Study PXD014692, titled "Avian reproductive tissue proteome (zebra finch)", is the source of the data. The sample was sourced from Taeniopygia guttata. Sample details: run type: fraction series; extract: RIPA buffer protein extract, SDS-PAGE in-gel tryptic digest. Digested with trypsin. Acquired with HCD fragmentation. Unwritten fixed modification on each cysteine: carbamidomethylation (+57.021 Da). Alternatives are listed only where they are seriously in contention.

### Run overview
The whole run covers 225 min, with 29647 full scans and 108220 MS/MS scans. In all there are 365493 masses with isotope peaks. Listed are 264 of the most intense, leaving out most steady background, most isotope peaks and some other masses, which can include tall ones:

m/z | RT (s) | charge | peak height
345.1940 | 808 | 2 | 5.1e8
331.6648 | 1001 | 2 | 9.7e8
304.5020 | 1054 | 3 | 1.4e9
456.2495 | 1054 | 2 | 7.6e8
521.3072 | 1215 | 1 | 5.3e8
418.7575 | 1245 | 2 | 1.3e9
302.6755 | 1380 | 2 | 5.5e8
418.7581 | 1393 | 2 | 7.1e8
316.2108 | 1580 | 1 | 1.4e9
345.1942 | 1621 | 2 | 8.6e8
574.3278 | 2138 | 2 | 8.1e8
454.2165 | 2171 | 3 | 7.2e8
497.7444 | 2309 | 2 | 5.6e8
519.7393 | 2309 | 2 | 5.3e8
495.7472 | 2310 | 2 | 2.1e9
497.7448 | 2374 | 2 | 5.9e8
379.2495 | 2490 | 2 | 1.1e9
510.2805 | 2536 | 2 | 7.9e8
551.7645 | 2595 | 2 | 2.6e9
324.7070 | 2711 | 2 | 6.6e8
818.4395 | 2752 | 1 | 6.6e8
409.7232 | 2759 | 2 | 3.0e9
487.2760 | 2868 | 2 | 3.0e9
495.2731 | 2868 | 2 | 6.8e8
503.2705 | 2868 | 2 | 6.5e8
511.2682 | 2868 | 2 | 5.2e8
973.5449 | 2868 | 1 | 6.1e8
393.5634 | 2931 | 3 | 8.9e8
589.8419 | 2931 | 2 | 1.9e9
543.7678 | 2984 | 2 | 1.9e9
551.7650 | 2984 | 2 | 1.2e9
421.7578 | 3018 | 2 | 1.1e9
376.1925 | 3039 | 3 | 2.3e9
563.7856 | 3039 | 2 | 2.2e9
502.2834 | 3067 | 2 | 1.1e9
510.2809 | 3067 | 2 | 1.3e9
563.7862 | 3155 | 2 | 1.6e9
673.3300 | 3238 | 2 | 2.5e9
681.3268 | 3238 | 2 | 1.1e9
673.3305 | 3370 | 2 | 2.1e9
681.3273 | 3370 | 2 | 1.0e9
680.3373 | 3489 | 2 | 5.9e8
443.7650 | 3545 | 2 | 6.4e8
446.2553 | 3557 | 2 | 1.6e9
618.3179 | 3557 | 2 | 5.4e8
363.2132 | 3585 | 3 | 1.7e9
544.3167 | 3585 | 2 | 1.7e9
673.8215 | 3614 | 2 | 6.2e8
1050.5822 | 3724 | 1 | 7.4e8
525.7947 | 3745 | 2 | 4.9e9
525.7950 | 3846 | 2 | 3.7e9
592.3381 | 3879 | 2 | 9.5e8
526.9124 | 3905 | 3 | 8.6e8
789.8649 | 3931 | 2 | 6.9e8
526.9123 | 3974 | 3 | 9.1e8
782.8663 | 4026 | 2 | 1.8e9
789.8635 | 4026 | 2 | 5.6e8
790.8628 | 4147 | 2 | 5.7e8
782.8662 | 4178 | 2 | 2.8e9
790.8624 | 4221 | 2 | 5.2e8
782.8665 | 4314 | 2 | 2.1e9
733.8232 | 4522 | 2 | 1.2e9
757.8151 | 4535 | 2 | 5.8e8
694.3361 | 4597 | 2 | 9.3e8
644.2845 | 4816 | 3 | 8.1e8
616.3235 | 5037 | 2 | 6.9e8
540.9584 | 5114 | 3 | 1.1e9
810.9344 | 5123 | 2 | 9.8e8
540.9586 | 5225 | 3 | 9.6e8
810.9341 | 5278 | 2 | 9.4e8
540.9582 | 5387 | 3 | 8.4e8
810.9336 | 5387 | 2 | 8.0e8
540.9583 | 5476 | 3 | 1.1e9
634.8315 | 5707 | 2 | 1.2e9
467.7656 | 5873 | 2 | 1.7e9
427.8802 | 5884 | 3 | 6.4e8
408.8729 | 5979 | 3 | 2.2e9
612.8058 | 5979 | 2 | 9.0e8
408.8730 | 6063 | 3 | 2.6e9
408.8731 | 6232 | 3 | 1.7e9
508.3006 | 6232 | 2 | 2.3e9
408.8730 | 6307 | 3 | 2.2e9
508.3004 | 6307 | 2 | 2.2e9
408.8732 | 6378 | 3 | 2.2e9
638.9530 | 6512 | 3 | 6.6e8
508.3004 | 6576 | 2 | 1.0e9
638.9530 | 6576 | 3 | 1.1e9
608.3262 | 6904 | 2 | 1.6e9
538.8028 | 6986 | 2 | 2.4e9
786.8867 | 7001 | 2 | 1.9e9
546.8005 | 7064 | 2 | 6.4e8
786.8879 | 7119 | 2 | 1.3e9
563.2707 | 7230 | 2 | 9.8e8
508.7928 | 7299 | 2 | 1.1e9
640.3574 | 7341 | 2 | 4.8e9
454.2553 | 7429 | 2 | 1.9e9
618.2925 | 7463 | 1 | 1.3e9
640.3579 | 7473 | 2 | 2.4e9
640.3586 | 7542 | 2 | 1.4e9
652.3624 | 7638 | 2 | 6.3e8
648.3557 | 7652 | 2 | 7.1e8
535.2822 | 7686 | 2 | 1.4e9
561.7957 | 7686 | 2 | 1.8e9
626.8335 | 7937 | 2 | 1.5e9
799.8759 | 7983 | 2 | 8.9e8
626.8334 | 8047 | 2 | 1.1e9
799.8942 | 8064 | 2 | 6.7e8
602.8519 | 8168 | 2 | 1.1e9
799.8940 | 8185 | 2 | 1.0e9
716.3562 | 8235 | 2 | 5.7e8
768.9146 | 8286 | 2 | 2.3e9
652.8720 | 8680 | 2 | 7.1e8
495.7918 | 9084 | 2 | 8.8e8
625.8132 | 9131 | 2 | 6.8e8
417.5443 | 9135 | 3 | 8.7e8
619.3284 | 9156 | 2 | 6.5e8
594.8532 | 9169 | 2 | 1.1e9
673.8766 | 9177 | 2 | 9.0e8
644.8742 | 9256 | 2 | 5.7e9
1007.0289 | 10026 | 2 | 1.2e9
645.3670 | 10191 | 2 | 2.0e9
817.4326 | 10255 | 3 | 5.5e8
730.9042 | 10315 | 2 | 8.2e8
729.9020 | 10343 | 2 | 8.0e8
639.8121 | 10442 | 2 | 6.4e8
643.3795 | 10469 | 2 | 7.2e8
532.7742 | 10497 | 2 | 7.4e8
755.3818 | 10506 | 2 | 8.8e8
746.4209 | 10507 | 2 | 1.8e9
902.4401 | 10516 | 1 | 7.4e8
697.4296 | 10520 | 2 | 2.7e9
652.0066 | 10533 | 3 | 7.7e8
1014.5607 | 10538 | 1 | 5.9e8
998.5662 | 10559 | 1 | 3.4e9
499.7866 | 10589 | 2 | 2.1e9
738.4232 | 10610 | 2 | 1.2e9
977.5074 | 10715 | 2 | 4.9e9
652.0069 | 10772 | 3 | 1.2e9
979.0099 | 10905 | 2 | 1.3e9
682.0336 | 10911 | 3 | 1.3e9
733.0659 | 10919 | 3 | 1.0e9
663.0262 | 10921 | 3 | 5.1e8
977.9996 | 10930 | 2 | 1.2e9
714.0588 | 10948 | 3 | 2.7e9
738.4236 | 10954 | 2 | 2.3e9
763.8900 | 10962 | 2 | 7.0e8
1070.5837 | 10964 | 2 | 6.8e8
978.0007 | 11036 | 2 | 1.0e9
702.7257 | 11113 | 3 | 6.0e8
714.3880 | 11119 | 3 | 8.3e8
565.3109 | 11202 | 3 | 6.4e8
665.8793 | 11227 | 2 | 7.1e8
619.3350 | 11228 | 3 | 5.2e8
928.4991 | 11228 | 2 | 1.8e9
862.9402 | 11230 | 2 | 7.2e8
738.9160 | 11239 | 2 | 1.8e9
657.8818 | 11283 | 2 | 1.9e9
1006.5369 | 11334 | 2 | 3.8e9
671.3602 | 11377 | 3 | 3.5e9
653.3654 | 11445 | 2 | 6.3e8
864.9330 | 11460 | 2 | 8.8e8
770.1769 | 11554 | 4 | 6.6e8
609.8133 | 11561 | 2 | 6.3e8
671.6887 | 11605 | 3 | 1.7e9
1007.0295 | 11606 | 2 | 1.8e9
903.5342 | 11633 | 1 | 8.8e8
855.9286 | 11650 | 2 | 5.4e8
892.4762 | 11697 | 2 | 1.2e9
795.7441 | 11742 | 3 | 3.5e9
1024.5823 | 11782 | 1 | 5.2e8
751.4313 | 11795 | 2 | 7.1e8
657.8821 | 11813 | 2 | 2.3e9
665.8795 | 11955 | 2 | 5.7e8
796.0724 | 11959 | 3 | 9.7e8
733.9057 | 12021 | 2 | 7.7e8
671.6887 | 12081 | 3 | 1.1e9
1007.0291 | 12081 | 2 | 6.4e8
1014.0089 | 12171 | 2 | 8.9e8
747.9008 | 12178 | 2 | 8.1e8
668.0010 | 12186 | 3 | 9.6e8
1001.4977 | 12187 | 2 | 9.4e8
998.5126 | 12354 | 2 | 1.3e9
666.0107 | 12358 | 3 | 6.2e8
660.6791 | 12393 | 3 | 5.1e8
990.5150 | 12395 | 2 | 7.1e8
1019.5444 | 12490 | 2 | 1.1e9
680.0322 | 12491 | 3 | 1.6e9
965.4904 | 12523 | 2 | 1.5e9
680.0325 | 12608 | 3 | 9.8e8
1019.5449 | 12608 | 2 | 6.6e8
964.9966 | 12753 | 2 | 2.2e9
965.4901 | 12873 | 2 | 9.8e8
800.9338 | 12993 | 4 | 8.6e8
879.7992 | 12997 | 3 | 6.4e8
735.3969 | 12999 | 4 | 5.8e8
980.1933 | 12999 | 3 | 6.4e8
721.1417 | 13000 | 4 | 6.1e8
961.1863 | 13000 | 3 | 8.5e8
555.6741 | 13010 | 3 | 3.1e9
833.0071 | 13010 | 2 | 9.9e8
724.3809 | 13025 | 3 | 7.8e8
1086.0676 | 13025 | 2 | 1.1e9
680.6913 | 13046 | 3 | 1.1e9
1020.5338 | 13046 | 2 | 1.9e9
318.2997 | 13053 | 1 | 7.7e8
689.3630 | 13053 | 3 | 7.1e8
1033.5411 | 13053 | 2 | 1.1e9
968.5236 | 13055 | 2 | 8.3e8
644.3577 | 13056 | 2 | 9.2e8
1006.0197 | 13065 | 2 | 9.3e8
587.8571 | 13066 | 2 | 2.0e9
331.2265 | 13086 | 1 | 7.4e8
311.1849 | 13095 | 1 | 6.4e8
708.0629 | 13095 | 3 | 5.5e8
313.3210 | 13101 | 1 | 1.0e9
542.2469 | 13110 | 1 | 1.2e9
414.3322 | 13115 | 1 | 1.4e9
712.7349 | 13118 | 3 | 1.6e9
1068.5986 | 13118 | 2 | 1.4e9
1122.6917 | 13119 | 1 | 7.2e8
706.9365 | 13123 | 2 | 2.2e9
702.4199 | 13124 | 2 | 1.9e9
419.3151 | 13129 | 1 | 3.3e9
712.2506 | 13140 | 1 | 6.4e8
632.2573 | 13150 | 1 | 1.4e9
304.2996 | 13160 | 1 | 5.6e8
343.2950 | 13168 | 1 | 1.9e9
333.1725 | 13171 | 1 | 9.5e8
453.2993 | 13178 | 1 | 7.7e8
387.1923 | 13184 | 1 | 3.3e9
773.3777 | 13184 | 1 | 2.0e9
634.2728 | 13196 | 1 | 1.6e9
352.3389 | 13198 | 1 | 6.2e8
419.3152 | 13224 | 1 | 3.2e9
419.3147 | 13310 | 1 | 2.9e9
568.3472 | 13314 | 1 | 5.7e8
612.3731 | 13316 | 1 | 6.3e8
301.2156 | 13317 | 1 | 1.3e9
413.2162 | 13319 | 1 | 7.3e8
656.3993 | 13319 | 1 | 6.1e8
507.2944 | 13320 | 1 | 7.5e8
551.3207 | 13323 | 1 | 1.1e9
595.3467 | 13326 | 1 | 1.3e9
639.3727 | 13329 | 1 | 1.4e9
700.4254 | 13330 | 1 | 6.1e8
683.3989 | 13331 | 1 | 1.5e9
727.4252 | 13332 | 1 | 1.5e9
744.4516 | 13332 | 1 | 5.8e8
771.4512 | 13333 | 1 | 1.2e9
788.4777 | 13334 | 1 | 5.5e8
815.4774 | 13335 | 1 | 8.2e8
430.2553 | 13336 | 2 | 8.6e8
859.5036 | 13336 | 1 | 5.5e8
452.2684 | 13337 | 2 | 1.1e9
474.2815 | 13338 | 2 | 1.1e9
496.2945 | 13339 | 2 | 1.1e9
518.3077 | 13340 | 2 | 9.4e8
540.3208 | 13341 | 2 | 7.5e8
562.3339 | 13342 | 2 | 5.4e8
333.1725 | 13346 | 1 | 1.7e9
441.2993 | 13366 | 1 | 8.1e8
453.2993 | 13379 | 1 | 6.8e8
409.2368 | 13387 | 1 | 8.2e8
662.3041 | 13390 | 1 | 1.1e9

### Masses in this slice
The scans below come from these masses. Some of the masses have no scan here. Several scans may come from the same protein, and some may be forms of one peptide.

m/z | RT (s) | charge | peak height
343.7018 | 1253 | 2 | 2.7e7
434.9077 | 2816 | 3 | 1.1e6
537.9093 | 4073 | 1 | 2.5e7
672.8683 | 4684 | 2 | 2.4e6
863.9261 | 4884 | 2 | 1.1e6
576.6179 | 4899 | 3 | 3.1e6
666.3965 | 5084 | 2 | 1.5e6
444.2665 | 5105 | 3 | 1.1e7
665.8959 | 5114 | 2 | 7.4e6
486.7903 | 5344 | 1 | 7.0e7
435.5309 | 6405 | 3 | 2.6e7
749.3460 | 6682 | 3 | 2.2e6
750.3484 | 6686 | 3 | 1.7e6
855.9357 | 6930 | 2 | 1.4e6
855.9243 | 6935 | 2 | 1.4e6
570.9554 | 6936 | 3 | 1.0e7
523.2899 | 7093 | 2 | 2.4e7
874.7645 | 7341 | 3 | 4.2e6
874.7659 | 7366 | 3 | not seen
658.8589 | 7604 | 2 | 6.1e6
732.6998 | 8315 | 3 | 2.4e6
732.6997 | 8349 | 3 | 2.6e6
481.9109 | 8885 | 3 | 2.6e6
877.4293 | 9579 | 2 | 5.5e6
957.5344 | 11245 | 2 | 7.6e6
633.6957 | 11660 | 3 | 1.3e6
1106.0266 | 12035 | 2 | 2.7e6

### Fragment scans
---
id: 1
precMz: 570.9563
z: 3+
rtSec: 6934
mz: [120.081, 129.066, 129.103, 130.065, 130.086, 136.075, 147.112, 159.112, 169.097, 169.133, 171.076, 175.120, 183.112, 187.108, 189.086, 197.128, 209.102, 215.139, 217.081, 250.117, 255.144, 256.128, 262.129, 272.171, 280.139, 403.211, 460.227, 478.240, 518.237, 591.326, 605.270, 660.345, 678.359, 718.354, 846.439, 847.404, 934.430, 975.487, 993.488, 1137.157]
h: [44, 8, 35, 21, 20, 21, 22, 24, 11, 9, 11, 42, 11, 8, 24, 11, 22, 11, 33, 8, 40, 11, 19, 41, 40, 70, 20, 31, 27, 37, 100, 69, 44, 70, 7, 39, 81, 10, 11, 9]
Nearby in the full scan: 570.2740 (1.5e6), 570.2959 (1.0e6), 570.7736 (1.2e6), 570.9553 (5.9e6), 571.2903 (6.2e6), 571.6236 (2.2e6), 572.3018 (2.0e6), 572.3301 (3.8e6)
Identified fragments:
- 175.120: y1
- 272.171: y2
- 403.211: y3
- 518.237: y4
- 605.270: y5
- 718.354: y6
- 847.404: y7
- 934.430: y8
- 209.102: b2
- 280.139: b3
- 478.240: b5
- 591.326: b6
- 678.359: b7
- 993.488: b10
- 255.144: y2-NH3
- 262.129: b3-H2O
- 460.227: b5-H2O
- 660.345: b7-H2O
- 846.439: b9-H2O
- 975.487: b10-H2O
- 159.112: internal-SV-CO
- 169.097: internal-AP
- 187.108: internal-SV
- 189.086: internal-SE-CO
- 197.128: internal-TL-H2O
- 215.139: internal-TL
- 217.081: internal-SE
Call: HAAPTLSVSELSDMPR (99%)
From: Thymopoietin (TMPO, H0ZEI1)

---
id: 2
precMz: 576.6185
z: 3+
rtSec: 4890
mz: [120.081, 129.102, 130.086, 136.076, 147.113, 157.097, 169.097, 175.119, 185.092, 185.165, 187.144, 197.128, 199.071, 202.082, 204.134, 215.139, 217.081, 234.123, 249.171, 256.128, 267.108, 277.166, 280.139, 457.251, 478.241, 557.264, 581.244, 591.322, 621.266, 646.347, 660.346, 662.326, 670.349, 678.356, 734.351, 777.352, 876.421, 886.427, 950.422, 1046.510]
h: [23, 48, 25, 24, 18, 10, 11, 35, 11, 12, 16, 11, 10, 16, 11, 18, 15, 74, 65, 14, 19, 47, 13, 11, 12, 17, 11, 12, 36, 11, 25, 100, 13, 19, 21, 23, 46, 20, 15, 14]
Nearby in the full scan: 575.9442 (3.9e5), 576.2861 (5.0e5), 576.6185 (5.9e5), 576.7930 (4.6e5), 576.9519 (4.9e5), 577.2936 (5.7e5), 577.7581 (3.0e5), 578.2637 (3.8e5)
Identified fragments:
- 175.119: y1
- 621.266: y5
- 734.351: y6
- 950.422: y8
- 280.139: b3
- 478.241: b5
- 591.322: b6
- 678.356: b7
- 557.264: y5-CH4SO
- 670.349: y6-CH4SO
- 886.427: y8-CH4SO
- 660.346: b7-H2O
Call: HAAPTLSVSELSDM[+15.9949]PR as its M+1 isotope (95%)
From: Thymopoietin (TMPO, H0ZEI1)

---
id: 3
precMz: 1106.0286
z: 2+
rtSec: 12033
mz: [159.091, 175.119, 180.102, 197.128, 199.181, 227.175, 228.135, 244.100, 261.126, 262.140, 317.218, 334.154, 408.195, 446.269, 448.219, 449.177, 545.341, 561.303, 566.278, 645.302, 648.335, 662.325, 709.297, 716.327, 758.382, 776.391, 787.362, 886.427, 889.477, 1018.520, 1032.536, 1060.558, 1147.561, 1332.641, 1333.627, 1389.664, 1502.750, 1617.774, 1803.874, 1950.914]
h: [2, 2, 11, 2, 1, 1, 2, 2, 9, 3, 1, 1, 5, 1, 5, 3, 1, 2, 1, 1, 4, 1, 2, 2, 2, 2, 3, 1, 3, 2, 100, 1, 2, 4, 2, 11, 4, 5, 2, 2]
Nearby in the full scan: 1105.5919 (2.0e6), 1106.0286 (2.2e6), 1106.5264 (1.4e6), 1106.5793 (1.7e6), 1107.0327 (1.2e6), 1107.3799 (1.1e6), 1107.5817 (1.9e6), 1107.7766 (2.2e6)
Identified fragments:
- 262.140: y2
- 448.219: y3
- 561.303: y4
- 648.335: y5
- 776.391: y6
- 889.477: y7
- 1018.520: y8
- 1147.561: y9
- 1332.641: y11
- 1389.664: y12
- 1502.750: y13
- 1617.774: y14
- 1950.914: y16
- 261.126: b2
- 408.195: b3
- 709.297: b5
- 758.382: y6-H2O
- 197.128: b2-CH4SO
- 645.302: b5-CH4SO
- 228.135: internal-LGG
- 159.091: W immonium
Call: LM[+15.9949]FWDLGGQEELQSLWDK (99%)
From: ADP-ribosylation factor-related protein 1 (ARFRP1, H0Z9R1)

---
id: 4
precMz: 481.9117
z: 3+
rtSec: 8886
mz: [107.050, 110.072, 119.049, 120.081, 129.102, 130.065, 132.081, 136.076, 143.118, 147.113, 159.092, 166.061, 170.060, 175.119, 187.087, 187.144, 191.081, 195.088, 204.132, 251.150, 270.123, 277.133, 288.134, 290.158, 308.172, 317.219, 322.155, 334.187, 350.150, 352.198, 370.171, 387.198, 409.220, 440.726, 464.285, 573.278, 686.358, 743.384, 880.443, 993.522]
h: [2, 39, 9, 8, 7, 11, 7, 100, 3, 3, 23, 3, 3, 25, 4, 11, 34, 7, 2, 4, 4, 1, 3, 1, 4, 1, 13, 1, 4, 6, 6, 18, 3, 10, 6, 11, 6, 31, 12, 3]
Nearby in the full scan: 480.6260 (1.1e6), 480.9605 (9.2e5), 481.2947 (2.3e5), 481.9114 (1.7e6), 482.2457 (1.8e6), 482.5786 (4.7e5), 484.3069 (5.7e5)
Identified fragments:
- 175.119: y1
- 387.198: y3
- 573.278: y4
- 686.358: y5
- 743.384: y6
- 880.443: y7
- 440.726: y7^2
- 993.522: y8
- 350.150: b2
- 370.171: y3-NH3
- 322.155: a2
- 195.088: internal-HG
- 251.150: internal-IH
- 270.123: internal-WT-H2O
- 288.134: internal-WT
- 308.172: internal-IHG
- 334.187: internal-TIH-H2O
- 352.198: internal-TIH
- 409.220: internal-TIHG
- 110.072: H immonium
- 136.076: Y immonium
- 159.092: W immonium
Call: YWTIHGLWPDR (98%)
From: Ribonuclease T2 (RNASET2, A0A674GW21)

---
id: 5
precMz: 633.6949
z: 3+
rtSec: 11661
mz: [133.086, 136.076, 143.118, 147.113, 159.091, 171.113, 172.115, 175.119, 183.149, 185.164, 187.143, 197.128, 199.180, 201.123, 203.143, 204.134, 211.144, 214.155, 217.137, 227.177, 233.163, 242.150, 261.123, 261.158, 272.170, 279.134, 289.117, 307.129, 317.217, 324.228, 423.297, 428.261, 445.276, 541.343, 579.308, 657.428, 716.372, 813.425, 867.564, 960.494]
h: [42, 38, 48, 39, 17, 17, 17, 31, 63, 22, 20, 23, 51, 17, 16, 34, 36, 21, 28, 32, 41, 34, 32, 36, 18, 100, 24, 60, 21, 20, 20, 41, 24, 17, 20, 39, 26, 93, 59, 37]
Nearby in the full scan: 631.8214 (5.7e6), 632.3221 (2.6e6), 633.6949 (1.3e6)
Identified fragments:
- 147.113: y1
- 261.158: y2
- 445.276: y4
- 657.428: y6
- 867.564: y8
- 217.137: a2
Call: MITSEALEGVPILVLANK as its M+1 isotope (85%) or another sequence or form (15%)
From: ADP-ribosylation factor-related protein 1 (ARFRP1, H0Z9R1)

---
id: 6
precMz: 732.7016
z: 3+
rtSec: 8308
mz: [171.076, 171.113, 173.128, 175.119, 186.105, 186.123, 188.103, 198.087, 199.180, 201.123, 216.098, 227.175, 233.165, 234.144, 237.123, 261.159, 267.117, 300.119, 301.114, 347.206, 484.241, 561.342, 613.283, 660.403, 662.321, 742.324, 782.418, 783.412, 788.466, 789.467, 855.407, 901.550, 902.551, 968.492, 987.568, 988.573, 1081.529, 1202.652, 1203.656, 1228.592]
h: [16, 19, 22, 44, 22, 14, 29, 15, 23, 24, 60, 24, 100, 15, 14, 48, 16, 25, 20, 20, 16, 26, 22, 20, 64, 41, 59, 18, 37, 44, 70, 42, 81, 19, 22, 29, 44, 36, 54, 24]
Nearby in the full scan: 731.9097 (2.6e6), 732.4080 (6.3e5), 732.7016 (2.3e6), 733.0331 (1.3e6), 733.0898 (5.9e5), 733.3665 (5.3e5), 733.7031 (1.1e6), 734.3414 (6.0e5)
Identified fragments:
- 234.144: y2
- 484.241: y4
- 613.283: y5
- 742.324: y6
- 855.407: y7
- 968.492: y8
- 782.418: b8
- 1081.529: b11
- 1228.592: b12
- 300.119: internal-PSD
Call: GAASRPLEPSDFILEESYSK (90%)
From: Thymopoietin (TMPO, H0ZEI1)

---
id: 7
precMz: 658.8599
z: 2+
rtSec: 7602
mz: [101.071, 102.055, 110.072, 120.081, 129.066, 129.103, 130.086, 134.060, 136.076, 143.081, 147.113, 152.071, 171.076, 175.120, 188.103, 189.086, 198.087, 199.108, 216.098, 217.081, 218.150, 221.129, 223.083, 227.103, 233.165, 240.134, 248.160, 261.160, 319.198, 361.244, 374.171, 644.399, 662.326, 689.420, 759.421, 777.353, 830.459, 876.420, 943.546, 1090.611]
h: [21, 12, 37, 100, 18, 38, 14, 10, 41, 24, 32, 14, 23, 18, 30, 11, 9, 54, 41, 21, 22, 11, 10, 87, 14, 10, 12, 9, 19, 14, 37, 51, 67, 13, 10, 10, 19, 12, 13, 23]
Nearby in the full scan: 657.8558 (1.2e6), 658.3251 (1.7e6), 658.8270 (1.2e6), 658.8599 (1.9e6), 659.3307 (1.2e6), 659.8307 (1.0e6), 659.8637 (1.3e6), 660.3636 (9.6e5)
Identified fragments:
- 147.113: y1
- 248.160: y2
- 361.244: y3
- 644.399: y6
- 759.421: y7
- 830.459: y8
- 943.546: y9
- 1090.611: y10
- 227.103: b2
- 374.171: b3
- 129.103: y1-H2O
- 130.086: y1-NH3
- 199.108: a2
- 233.165: internal-FL-CO
- 261.160: internal-FL
- 102.055: E immonium
- 120.081: F immonium
Call: PEFLADPSVLTK (99%)
From: Thymopoietin (TMPO, H0ZEI1)

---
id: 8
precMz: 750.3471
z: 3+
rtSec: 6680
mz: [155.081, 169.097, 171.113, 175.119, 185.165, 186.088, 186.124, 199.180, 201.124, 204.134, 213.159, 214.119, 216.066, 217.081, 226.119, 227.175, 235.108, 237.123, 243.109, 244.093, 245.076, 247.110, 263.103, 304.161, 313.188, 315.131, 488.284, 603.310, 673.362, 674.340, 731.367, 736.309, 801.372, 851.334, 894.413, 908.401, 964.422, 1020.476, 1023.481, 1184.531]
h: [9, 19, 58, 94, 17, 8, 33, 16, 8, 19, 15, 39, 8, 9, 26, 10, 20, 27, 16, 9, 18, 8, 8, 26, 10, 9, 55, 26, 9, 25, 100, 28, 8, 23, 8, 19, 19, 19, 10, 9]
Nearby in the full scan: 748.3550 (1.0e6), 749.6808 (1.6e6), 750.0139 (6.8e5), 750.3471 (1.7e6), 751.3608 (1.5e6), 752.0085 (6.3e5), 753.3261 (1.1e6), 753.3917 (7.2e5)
Identified fragments:
- 175.119: y1
- 304.161: y2
- 736.309: y6
- 851.334: y7
- 964.422: y8
- 1020.476: b9
Call: YYAESHGVIYVIDSTDEER as its M+3 isotope (90%)
From: ADP-ribosylation factor-related protein 1 (ARFRP1, H0Z9R1)

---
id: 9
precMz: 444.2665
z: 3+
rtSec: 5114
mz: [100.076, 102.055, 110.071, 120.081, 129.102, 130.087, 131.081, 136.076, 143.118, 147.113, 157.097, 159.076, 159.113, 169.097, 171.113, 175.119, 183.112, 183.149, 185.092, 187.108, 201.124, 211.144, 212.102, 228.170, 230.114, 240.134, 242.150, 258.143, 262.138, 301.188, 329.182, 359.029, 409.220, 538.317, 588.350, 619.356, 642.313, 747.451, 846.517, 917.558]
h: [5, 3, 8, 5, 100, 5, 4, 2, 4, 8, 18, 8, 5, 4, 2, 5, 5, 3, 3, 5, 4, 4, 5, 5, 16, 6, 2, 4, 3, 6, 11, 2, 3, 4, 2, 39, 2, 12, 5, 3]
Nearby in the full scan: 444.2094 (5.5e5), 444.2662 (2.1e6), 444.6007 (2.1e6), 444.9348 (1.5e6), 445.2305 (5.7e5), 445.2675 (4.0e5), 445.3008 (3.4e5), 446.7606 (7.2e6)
Identified fragments:
- 175.119: y1
- 409.220: y3
- 619.356: y5
- 747.451: y6
- 846.517: y7
- 917.558: y8
- 538.317: y10^2
- 157.097: b2
- 129.102: a2
- 228.170: a3
- 131.081: internal-SA-CO
- 143.118: internal-AV-CO
- 159.076: internal-SA
- 159.113: internal-VS-CO
- 169.097: internal-VS-H2O
- 171.113: internal-AV
- 183.149: internal-PI-CO
- 187.108: internal-VS
- 211.144: internal-PI
- 212.102: internal-SAA-H2O
- 230.114: internal-SAA
- 240.134: internal-VSA-H2O
- 242.150: internal-AAV
- 258.143: internal-VSA
- 329.182: internal-VSAA
- 120.081: F immonium
Call: GVVSAAVKPIFSR (99%)
From: NADH dehydrogenase [ubiquinone] 1 alpha subcomplex subunit 6 (NDUFA6, H0ZHE5)

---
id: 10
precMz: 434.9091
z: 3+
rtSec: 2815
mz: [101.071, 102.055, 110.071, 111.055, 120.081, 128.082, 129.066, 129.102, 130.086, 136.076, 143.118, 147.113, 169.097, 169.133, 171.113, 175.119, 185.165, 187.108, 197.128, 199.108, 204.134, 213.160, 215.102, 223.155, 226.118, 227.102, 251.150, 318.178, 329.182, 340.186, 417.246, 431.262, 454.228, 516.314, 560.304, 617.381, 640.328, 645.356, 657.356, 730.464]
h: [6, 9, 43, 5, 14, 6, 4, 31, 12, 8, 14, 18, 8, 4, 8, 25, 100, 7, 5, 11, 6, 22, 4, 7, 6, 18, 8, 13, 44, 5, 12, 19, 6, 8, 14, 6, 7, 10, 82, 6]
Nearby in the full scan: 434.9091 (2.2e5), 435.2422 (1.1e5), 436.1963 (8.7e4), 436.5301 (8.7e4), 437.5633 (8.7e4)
Identified fragments:
- 175.119: y1
- 417.246: y3
- 516.314: y4
- 645.356: y5
- 102.055: E immonium
Call: KPLM[+15.9949]TAEVLER (80%) or another sequence or form (20%)
From: Thymopoietin (TMPO, H0ZEI1), if the peptide is right
Looks chimeric with: VIPELNGK, 2+, precursor 435.26. Ions: y1 147.113, y2 204.134, b2 213.160, y3 318.178, y4 431.262, y5 560.304, y6 657.356

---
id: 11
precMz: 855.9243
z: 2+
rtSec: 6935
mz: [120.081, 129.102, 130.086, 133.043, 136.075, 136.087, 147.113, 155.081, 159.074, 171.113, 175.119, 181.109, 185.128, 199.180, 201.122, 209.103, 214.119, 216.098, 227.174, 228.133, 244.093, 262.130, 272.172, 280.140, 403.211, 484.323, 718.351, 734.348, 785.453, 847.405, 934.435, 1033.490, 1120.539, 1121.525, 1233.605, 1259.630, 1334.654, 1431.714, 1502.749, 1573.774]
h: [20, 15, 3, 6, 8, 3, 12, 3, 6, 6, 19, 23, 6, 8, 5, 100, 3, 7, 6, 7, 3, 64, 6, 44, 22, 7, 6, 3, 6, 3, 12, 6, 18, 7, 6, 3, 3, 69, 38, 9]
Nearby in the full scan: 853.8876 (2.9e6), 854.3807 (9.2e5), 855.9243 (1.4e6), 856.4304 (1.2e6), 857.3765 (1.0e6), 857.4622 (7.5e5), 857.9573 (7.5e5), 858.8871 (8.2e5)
Same neutral mass as scan 1, in a different charge state and at about the same time. Recurring here: that scan's b2, b3, y1, y2, y3, y6, y7 and y8.
Identified fragments:
- 175.119: y1
- 272.172: y2
- 403.211: y3
- 718.351: y6
- 847.405: y7
- 934.435: y8
- 1033.490: y9
- 1120.539: y10
- 1233.605: y11
- 1334.654: y12
- 1431.714: y13
- 1502.749: y14
- 1573.774: y15
- 209.103: b2
- 280.140: b3
- 262.130: b3-H2O
- 181.109: a2
- 201.122: internal-LS
Call: HAAPTLSVSELSDMPR (99%)
From: Thymopoietin (TMPO, H0ZEI1)

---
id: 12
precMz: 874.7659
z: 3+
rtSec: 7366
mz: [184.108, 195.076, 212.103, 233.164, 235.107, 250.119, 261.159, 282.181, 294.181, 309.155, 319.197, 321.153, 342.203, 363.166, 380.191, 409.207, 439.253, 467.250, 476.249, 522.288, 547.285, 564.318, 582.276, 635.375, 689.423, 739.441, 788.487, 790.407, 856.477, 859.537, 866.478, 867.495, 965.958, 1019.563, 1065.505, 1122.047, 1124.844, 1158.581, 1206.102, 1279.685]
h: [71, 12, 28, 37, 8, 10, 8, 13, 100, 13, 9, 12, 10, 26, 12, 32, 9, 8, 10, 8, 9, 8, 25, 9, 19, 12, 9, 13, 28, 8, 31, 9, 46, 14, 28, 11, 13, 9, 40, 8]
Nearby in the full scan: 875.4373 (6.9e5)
Identified fragments:
- 739.441: y7
- 965.958: y17^2
- 1065.505: y19^2
- 1122.047: y20^2
- 1206.102: y22^2
- 212.103: b2
- 309.155: b3
- 380.191: b4
- 564.318: b6
- 195.076: b2-NH3
- 363.166: b4-NH3
- 476.249: b5-NH3
- 547.285: b6-NH3
- 184.108: a2
- 235.107: internal-FS
- 282.181: internal-PAL
Call: NPPALAQPDFSSDEEREPTPLGVR (90%)
From: Thymopoietin (TMPO, H0ZEI1)

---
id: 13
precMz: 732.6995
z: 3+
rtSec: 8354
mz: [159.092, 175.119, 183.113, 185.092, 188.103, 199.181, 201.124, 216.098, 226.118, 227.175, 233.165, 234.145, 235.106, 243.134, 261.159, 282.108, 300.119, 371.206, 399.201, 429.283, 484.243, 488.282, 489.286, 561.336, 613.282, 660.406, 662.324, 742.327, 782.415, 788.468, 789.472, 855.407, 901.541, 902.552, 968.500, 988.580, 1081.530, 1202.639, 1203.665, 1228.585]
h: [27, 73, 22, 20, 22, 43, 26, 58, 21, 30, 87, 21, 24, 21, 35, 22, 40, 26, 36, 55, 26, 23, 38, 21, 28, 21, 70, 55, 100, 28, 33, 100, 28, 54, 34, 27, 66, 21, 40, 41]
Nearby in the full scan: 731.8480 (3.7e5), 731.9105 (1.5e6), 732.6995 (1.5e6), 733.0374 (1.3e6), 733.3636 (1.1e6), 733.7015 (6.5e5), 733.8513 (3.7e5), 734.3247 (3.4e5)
Same precursor as scan 6. Shared peaks include scan 6's b11, b12, y2, y4, y5, y6, y7 and y8.
Identified fragments:
- 234.145: y2
- 484.243: y4
- 613.282: y5
- 742.327: y6
- 855.407: y7
- 968.500: y8
- 782.415: b8
- 1081.530: b11
- 1228.585: b12
- 282.108: internal-PSD-H2O
- 300.119: internal-PSD
Call: GAASRPLEPSDFILEESYSK (90%)
From: Thymopoietin (TMPO, H0ZEI1)

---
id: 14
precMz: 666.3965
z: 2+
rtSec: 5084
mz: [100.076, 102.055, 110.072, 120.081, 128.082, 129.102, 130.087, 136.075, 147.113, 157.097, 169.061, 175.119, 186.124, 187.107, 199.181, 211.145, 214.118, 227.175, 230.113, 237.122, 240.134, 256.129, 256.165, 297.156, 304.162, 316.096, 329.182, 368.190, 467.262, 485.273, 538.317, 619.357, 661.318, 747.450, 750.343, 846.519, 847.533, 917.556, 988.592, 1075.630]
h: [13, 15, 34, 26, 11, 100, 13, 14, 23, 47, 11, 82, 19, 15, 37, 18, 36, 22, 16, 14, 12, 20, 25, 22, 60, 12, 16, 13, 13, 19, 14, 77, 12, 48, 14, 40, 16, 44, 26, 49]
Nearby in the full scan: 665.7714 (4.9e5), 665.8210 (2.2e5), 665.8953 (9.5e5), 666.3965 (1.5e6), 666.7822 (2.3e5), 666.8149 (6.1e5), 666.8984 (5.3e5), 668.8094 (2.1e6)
Identified fragments:
- 175.119: y1
- 619.357: y5
- 747.450: y6
- 846.519: y7
- 917.556: y8
- 988.592: y9
- 1075.630: y10
- 538.317: y10^2
- 157.097: b2
- 256.165: b3
- 485.273: b6
- 467.262: b6-H2O
- 129.102: a2
- 187.107: internal-VS
- 211.145: internal-PI
- 230.113: internal-SAA
- 329.182: internal-VSAA
- 120.081: F immonium
Call: GVVSAAVKPIFSR as its M+1 isotope (99%)
From: NADH dehydrogenase [ubiquinone] 1 alpha subcomplex subunit 6 (NDUFA6, H0ZHE5)

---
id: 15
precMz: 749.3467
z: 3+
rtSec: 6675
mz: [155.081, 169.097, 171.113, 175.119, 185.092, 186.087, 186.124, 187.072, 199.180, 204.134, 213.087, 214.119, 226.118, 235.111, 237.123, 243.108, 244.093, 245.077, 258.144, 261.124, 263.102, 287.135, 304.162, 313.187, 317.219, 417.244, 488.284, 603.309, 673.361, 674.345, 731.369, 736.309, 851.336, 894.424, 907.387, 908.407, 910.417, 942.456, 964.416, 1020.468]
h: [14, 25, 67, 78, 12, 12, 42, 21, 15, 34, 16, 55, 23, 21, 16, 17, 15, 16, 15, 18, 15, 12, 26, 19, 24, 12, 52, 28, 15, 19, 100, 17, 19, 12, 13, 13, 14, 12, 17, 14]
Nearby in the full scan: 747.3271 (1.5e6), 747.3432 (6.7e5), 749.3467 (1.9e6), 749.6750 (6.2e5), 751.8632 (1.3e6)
Identified fragments:
- 175.119: y1
- 304.162: y2
- 736.309: y6
- 851.336: y7
- 964.416: y8
- 907.387: b8
- 1020.468: b9
- 287.135: y2-NH3
Call: YYAESHGVIYVIDSTDEER (90%)
From: ADP-ribosylation factor-related protein 1 (ARFRP1, H0Z9R1)

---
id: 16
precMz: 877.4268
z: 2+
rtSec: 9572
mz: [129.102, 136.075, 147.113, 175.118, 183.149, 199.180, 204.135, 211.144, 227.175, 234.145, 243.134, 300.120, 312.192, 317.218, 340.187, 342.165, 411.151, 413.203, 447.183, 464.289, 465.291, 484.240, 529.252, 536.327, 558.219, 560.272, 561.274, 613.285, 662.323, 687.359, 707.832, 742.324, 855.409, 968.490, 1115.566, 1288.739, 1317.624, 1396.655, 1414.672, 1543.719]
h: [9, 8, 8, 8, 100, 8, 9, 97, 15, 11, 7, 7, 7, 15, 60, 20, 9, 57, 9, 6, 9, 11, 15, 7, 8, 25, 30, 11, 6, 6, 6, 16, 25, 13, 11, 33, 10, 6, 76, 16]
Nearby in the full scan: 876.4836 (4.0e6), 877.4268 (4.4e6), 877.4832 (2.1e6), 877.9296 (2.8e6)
Relative to scan 13, the neutral mass is about 442.24 Da lighter. Recurring here: scan 13's y2, y4, y5, y6, y7 and y8. Shifted by that mass: scan 13's b8 to 340.187 (b3 here).
Identified fragments:
- 147.113: y1
- 234.145: y2
- 484.240: y4
- 613.285: y5
- 742.324: y6
- 855.409: y7
- 968.490: y8
- 1115.566: y9
- 1317.624: y11
- 1414.672: y12
- 1543.719: y13
- 211.144: b2
- 340.187: b3
- 129.102: y1-H2O
- 1396.655: y12-H2O
- 183.149: a2
- 312.192: a3
- 199.180: internal-IL-CO
- 227.175: internal-IL
- 243.134: internal-LE
- 300.120: internal-PSD
- 447.183: internal-PSDF
- 560.272: internal-PSDFI
- 136.075: Y immonium
Call: PLEPSDFILEESYSK (99%)
From: Thymopoietin (TMPO, H0ZEI1)

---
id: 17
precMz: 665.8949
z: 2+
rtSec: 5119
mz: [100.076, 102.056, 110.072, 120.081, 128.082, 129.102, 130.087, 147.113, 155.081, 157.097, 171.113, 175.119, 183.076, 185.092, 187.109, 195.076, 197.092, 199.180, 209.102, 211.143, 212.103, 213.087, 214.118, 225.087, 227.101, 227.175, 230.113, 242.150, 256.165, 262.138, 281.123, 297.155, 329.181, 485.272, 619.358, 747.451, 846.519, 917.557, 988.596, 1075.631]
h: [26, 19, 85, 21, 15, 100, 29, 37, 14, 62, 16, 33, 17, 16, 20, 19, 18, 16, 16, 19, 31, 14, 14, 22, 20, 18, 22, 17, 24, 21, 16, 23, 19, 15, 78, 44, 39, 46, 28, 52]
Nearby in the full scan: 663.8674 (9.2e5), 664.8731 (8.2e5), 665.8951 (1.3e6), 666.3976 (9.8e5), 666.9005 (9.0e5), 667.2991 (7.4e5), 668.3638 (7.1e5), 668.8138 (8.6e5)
The same neutral mass as scan 9, in a different charge state and at about the same time. The peaks in common include scan 9's b2, y1, y5, y6, y7 and y8.
Identified fragments:
- 175.119: y1
- 619.358: y5
- 747.451: y6
- 846.519: y7
- 917.557: y8
- 988.596: y9
- 1075.631: y10
- 157.097: b2
- 256.165: b3
- 485.272: b6
- 129.102: a2
- 171.113: internal-AV
- 187.109: internal-VS
- 211.143: internal-PI
- 212.103: internal-SAA-H2O
- 230.113: internal-SAA
- 242.150: internal-AAV
- 329.181: internal-VSAA
- 120.081: F immonium
Call: GVVSAAVKPIFSR (99%)
From: NADH dehydrogenase [ubiquinone] 1 alpha subcomplex subunit 6 (NDUFA6, H0ZHE5)

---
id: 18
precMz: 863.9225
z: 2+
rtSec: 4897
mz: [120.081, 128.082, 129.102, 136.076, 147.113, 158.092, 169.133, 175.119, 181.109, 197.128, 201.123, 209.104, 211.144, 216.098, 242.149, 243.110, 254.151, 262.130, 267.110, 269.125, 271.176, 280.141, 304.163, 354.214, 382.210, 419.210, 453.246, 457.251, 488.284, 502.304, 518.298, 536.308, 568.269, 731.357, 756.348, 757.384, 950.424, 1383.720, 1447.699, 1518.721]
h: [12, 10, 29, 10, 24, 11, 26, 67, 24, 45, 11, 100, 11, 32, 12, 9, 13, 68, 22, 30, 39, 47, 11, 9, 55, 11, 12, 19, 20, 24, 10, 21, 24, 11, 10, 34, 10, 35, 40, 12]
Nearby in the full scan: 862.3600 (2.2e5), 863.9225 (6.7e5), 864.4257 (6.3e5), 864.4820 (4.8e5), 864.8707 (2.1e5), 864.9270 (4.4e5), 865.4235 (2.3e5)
Against scan 1, this peptide measures about 15.98 Da heavier. Shared peaks include that scan's b2, b3 and y1. Shifted by that mass: scan 1's y8 to 950.424.
Identified fragments:
- 175.119: y1
- 419.210: y3
- 950.424: y8
- 1447.699: y13
- 209.104: b2
- 280.141: b3
- 158.092: y1-NH3
- 1383.720: y13-CH4SO
- 262.130: b3-H2O
- 181.109: a2
Call: HAAPTLSVSELSDM[+15.9949]PR (90%)
From: Thymopoietin (TMPO, H0ZEI1)

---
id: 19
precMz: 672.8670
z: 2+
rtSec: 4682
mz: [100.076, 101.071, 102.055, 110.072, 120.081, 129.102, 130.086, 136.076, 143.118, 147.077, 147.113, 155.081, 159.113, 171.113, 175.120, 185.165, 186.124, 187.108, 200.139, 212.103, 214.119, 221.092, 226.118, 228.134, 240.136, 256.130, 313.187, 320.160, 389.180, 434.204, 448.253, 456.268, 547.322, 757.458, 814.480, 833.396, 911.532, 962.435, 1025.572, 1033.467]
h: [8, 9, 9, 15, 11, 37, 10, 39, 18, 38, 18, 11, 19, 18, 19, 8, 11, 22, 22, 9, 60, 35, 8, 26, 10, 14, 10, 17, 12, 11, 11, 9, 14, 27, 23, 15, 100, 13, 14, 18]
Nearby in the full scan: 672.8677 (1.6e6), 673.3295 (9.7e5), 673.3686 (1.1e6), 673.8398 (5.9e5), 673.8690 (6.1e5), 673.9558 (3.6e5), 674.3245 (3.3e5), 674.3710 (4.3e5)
Identified fragments:
- 175.120: y1
- 448.253: y4
- 547.322: y5
- 757.458: y7
- 814.480: y8
- 911.532: y9
- 456.268: y9^2
- 1025.572: y10
- 221.092: b2
- 320.160: b3
- 434.204: b4
- 136.076: Y immonium
Call: YGVNPGPIVATTR (99%)
From: Thymopoietin (TMPO, H0ZEI1)
Looks chimeric with: VNVAECGGEALAR, 2+, precursor 673.33. Ions: b2 214.119, b3 313.187, y8 833.396, y9 962.435, y10 1033.467

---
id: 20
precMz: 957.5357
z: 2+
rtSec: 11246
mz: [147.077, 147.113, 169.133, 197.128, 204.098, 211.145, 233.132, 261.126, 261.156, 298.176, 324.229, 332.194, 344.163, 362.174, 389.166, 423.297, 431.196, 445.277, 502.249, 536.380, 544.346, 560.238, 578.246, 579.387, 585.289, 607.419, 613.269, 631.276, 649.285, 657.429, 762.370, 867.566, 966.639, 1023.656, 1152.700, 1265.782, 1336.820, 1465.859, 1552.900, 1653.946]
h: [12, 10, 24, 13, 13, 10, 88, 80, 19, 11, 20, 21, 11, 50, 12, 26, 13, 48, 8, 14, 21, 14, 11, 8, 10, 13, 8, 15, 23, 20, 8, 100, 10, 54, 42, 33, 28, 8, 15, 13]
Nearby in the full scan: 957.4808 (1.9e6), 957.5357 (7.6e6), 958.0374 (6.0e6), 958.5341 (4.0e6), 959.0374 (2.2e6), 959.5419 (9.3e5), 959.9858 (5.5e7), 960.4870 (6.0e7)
Identified fragments:
- 147.113: y1
- 261.156: y2
- 332.194: y3
- 445.277: y4
- 544.346: y5
- 657.429: y6
- 867.566: y8
- 966.639: y9
- 1023.656: y10
- 1152.700: y11
- 1265.782: y12
- 1336.820: y13
- 1465.859: y14
- 1552.900: y15
- 261.126: b2
- 362.174: b3
- 578.246: b5
- 649.285: b6
- 762.370: b7
- 197.128: b2-CH4SO
- 298.176: b3-CH4SO
- 344.163: b3-H2O
- 431.196: b4-H2O
- 560.238: b5-H2O
- 585.289: b6-CH4SO
- 631.276: b6-H2O
- 233.132: a2
- 211.145: internal-PI
- 324.229: internal-PIL
- 389.166: internal-TSEA
- 423.297: internal-VPIL
- 536.380: internal-PILVL
- 607.419: internal-PILVLA
Call: M[+15.9949]ITSEALEGVPILVLANK (99%)
From: ADP-ribosylation factor-related protein 1 (ARFRP1, H0Z9R1)

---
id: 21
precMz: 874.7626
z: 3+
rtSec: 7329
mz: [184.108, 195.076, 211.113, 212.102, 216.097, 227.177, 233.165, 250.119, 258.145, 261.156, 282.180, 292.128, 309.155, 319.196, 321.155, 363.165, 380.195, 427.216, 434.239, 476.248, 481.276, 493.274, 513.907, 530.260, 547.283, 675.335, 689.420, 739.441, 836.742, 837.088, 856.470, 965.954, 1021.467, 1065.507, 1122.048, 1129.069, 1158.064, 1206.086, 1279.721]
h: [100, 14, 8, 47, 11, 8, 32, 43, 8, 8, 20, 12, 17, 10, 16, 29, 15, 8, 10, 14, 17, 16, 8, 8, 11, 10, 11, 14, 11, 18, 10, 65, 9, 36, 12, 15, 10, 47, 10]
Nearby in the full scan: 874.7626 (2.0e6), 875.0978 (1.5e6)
The same precursor as scan 12. Recurring here: that scan's b2, b3, b4, y7, y17^2, y19^2, y20^2 and y22^2.
Identified fragments:
- 739.441: y7
- 965.954: y17^2
- 1065.507: y19^2
- 1122.048: y20^2
- 1206.086: y22^2
- 836.742: y23^3
- 212.102: b2
- 309.155: b3
- 380.195: b4
- 493.274: b5
- 1021.467: y18-NH3^2
- 195.076: b2-NH3
- 292.128: b3-NH3
- 363.165: b4-NH3
- 476.248: b5-NH3
- 547.283: b6-NH3
- 675.335: b7-NH3
- 184.108: a2
- 282.180: internal-PAL
- 481.276: internal-PALAQ
Call: NPPALAQPDFSSDEEREPTPLGVR (90%)
From: Thymopoietin (TMPO, H0ZEI1)

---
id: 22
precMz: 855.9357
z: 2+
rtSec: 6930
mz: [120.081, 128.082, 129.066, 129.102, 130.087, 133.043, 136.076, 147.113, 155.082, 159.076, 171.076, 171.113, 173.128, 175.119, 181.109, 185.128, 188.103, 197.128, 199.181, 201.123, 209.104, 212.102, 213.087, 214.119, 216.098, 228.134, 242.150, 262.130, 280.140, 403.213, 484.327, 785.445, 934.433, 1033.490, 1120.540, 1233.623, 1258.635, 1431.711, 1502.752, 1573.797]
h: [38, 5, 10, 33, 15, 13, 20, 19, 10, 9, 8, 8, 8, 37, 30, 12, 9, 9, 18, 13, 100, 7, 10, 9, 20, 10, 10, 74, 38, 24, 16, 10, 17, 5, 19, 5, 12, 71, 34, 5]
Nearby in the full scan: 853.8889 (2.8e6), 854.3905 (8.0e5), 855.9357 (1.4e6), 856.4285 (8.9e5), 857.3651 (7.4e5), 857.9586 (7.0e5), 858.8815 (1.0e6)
The same neutral mass as scan 1, in a different charge state and at about the same time. Recurring here: that scan's b2, b3, y1, y3 and y8.
Identified fragments:
- 175.119: y1
- 403.213: y3
- 934.433: y8
- 1033.490: y9
- 1120.540: y10
- 1233.623: y11
- 1431.711: y13
- 1502.752: y14
- 1573.797: y15
- 209.104: b2
- 280.140: b3
- 262.130: b3-H2O
- 181.109: a2
- 173.128: internal-LS-CO
- 201.123: internal-LS
Call: HAAPTLSVSELSDMPR (90%)
From: Thymopoietin (TMPO, H0ZEI1)

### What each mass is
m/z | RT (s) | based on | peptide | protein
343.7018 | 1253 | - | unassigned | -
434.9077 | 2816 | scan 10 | KPLM[+15.9949]TAEVLER (uncertain) | TMPO, if the peptide is right
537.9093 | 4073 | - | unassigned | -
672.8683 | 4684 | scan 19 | YGVNPGPIVATTR | TMPO
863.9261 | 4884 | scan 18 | HAAPTLSVSELSDM[+15.9949]PR | TMPO
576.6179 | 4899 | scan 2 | HAAPTLSVSELSDM[+15.9949]PR as its M+1 isotope | TMPO
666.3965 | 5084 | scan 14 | GVVSAAVKPIFSR as its M+1 isotope | NDUFA6
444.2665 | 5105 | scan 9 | GVVSAAVKPIFSR | NDUFA6
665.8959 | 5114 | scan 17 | GVVSAAVKPIFSR | NDUFA6
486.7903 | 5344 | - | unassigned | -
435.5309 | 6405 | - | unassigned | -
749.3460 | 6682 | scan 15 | YYAESHGVIYVIDSTDEER | ARFRP1
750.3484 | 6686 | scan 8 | YYAESHGVIYVIDSTDEER as its M+3 isotope | ARFRP1
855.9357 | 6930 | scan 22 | HAAPTLSVSELSDMPR | TMPO
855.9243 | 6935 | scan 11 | HAAPTLSVSELSDMPR | TMPO
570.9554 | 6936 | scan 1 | HAAPTLSVSELSDMPR | TMPO
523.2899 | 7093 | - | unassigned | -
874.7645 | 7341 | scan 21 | NPPALAQPDFSSDEEREPTPLGVR | TMPO
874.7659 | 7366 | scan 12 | NPPALAQPDFSSDEEREPTPLGVR | TMPO
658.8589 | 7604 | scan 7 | PEFLADPSVLTK | TMPO
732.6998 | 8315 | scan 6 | GAASRPLEPSDFILEESYSK | TMPO
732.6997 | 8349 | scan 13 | GAASRPLEPSDFILEESYSK | TMPO
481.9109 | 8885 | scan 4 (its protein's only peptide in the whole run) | YWTIHGLWPDR | RNASET2 (rests on one peptide)
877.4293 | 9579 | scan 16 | PLEPSDFILEESYSK | TMPO
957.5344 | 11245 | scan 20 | M[+15.9949]ITSEALEGVPILVLANK | ARFRP1
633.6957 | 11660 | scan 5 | MITSEALEGVPILVLANK as its M+1 isotope | ARFRP1
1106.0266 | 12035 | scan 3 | LM[+15.9949]FWDLGGQEELQSLWDK | ARFRP1

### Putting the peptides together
- Scans 1, 2, 6, 7, 11, 12, 13, 16, 18, 19, 21 and 22: 6 peptides of Thymopoietin (TMPO, H0ZEI1). These scans cover residues 2-13, 49-72, 115-127, 306-321 and 372-391 of its 459 residues. Scan 10 may belong here too.
- Scans 3, 5, 8, 15 and 20: 3 peptides of ADP-ribosylation factor-related protein 1 (ARFRP1, H0Z9R1). These scans cover residues 73-109 and 120-137 of its 203 residues.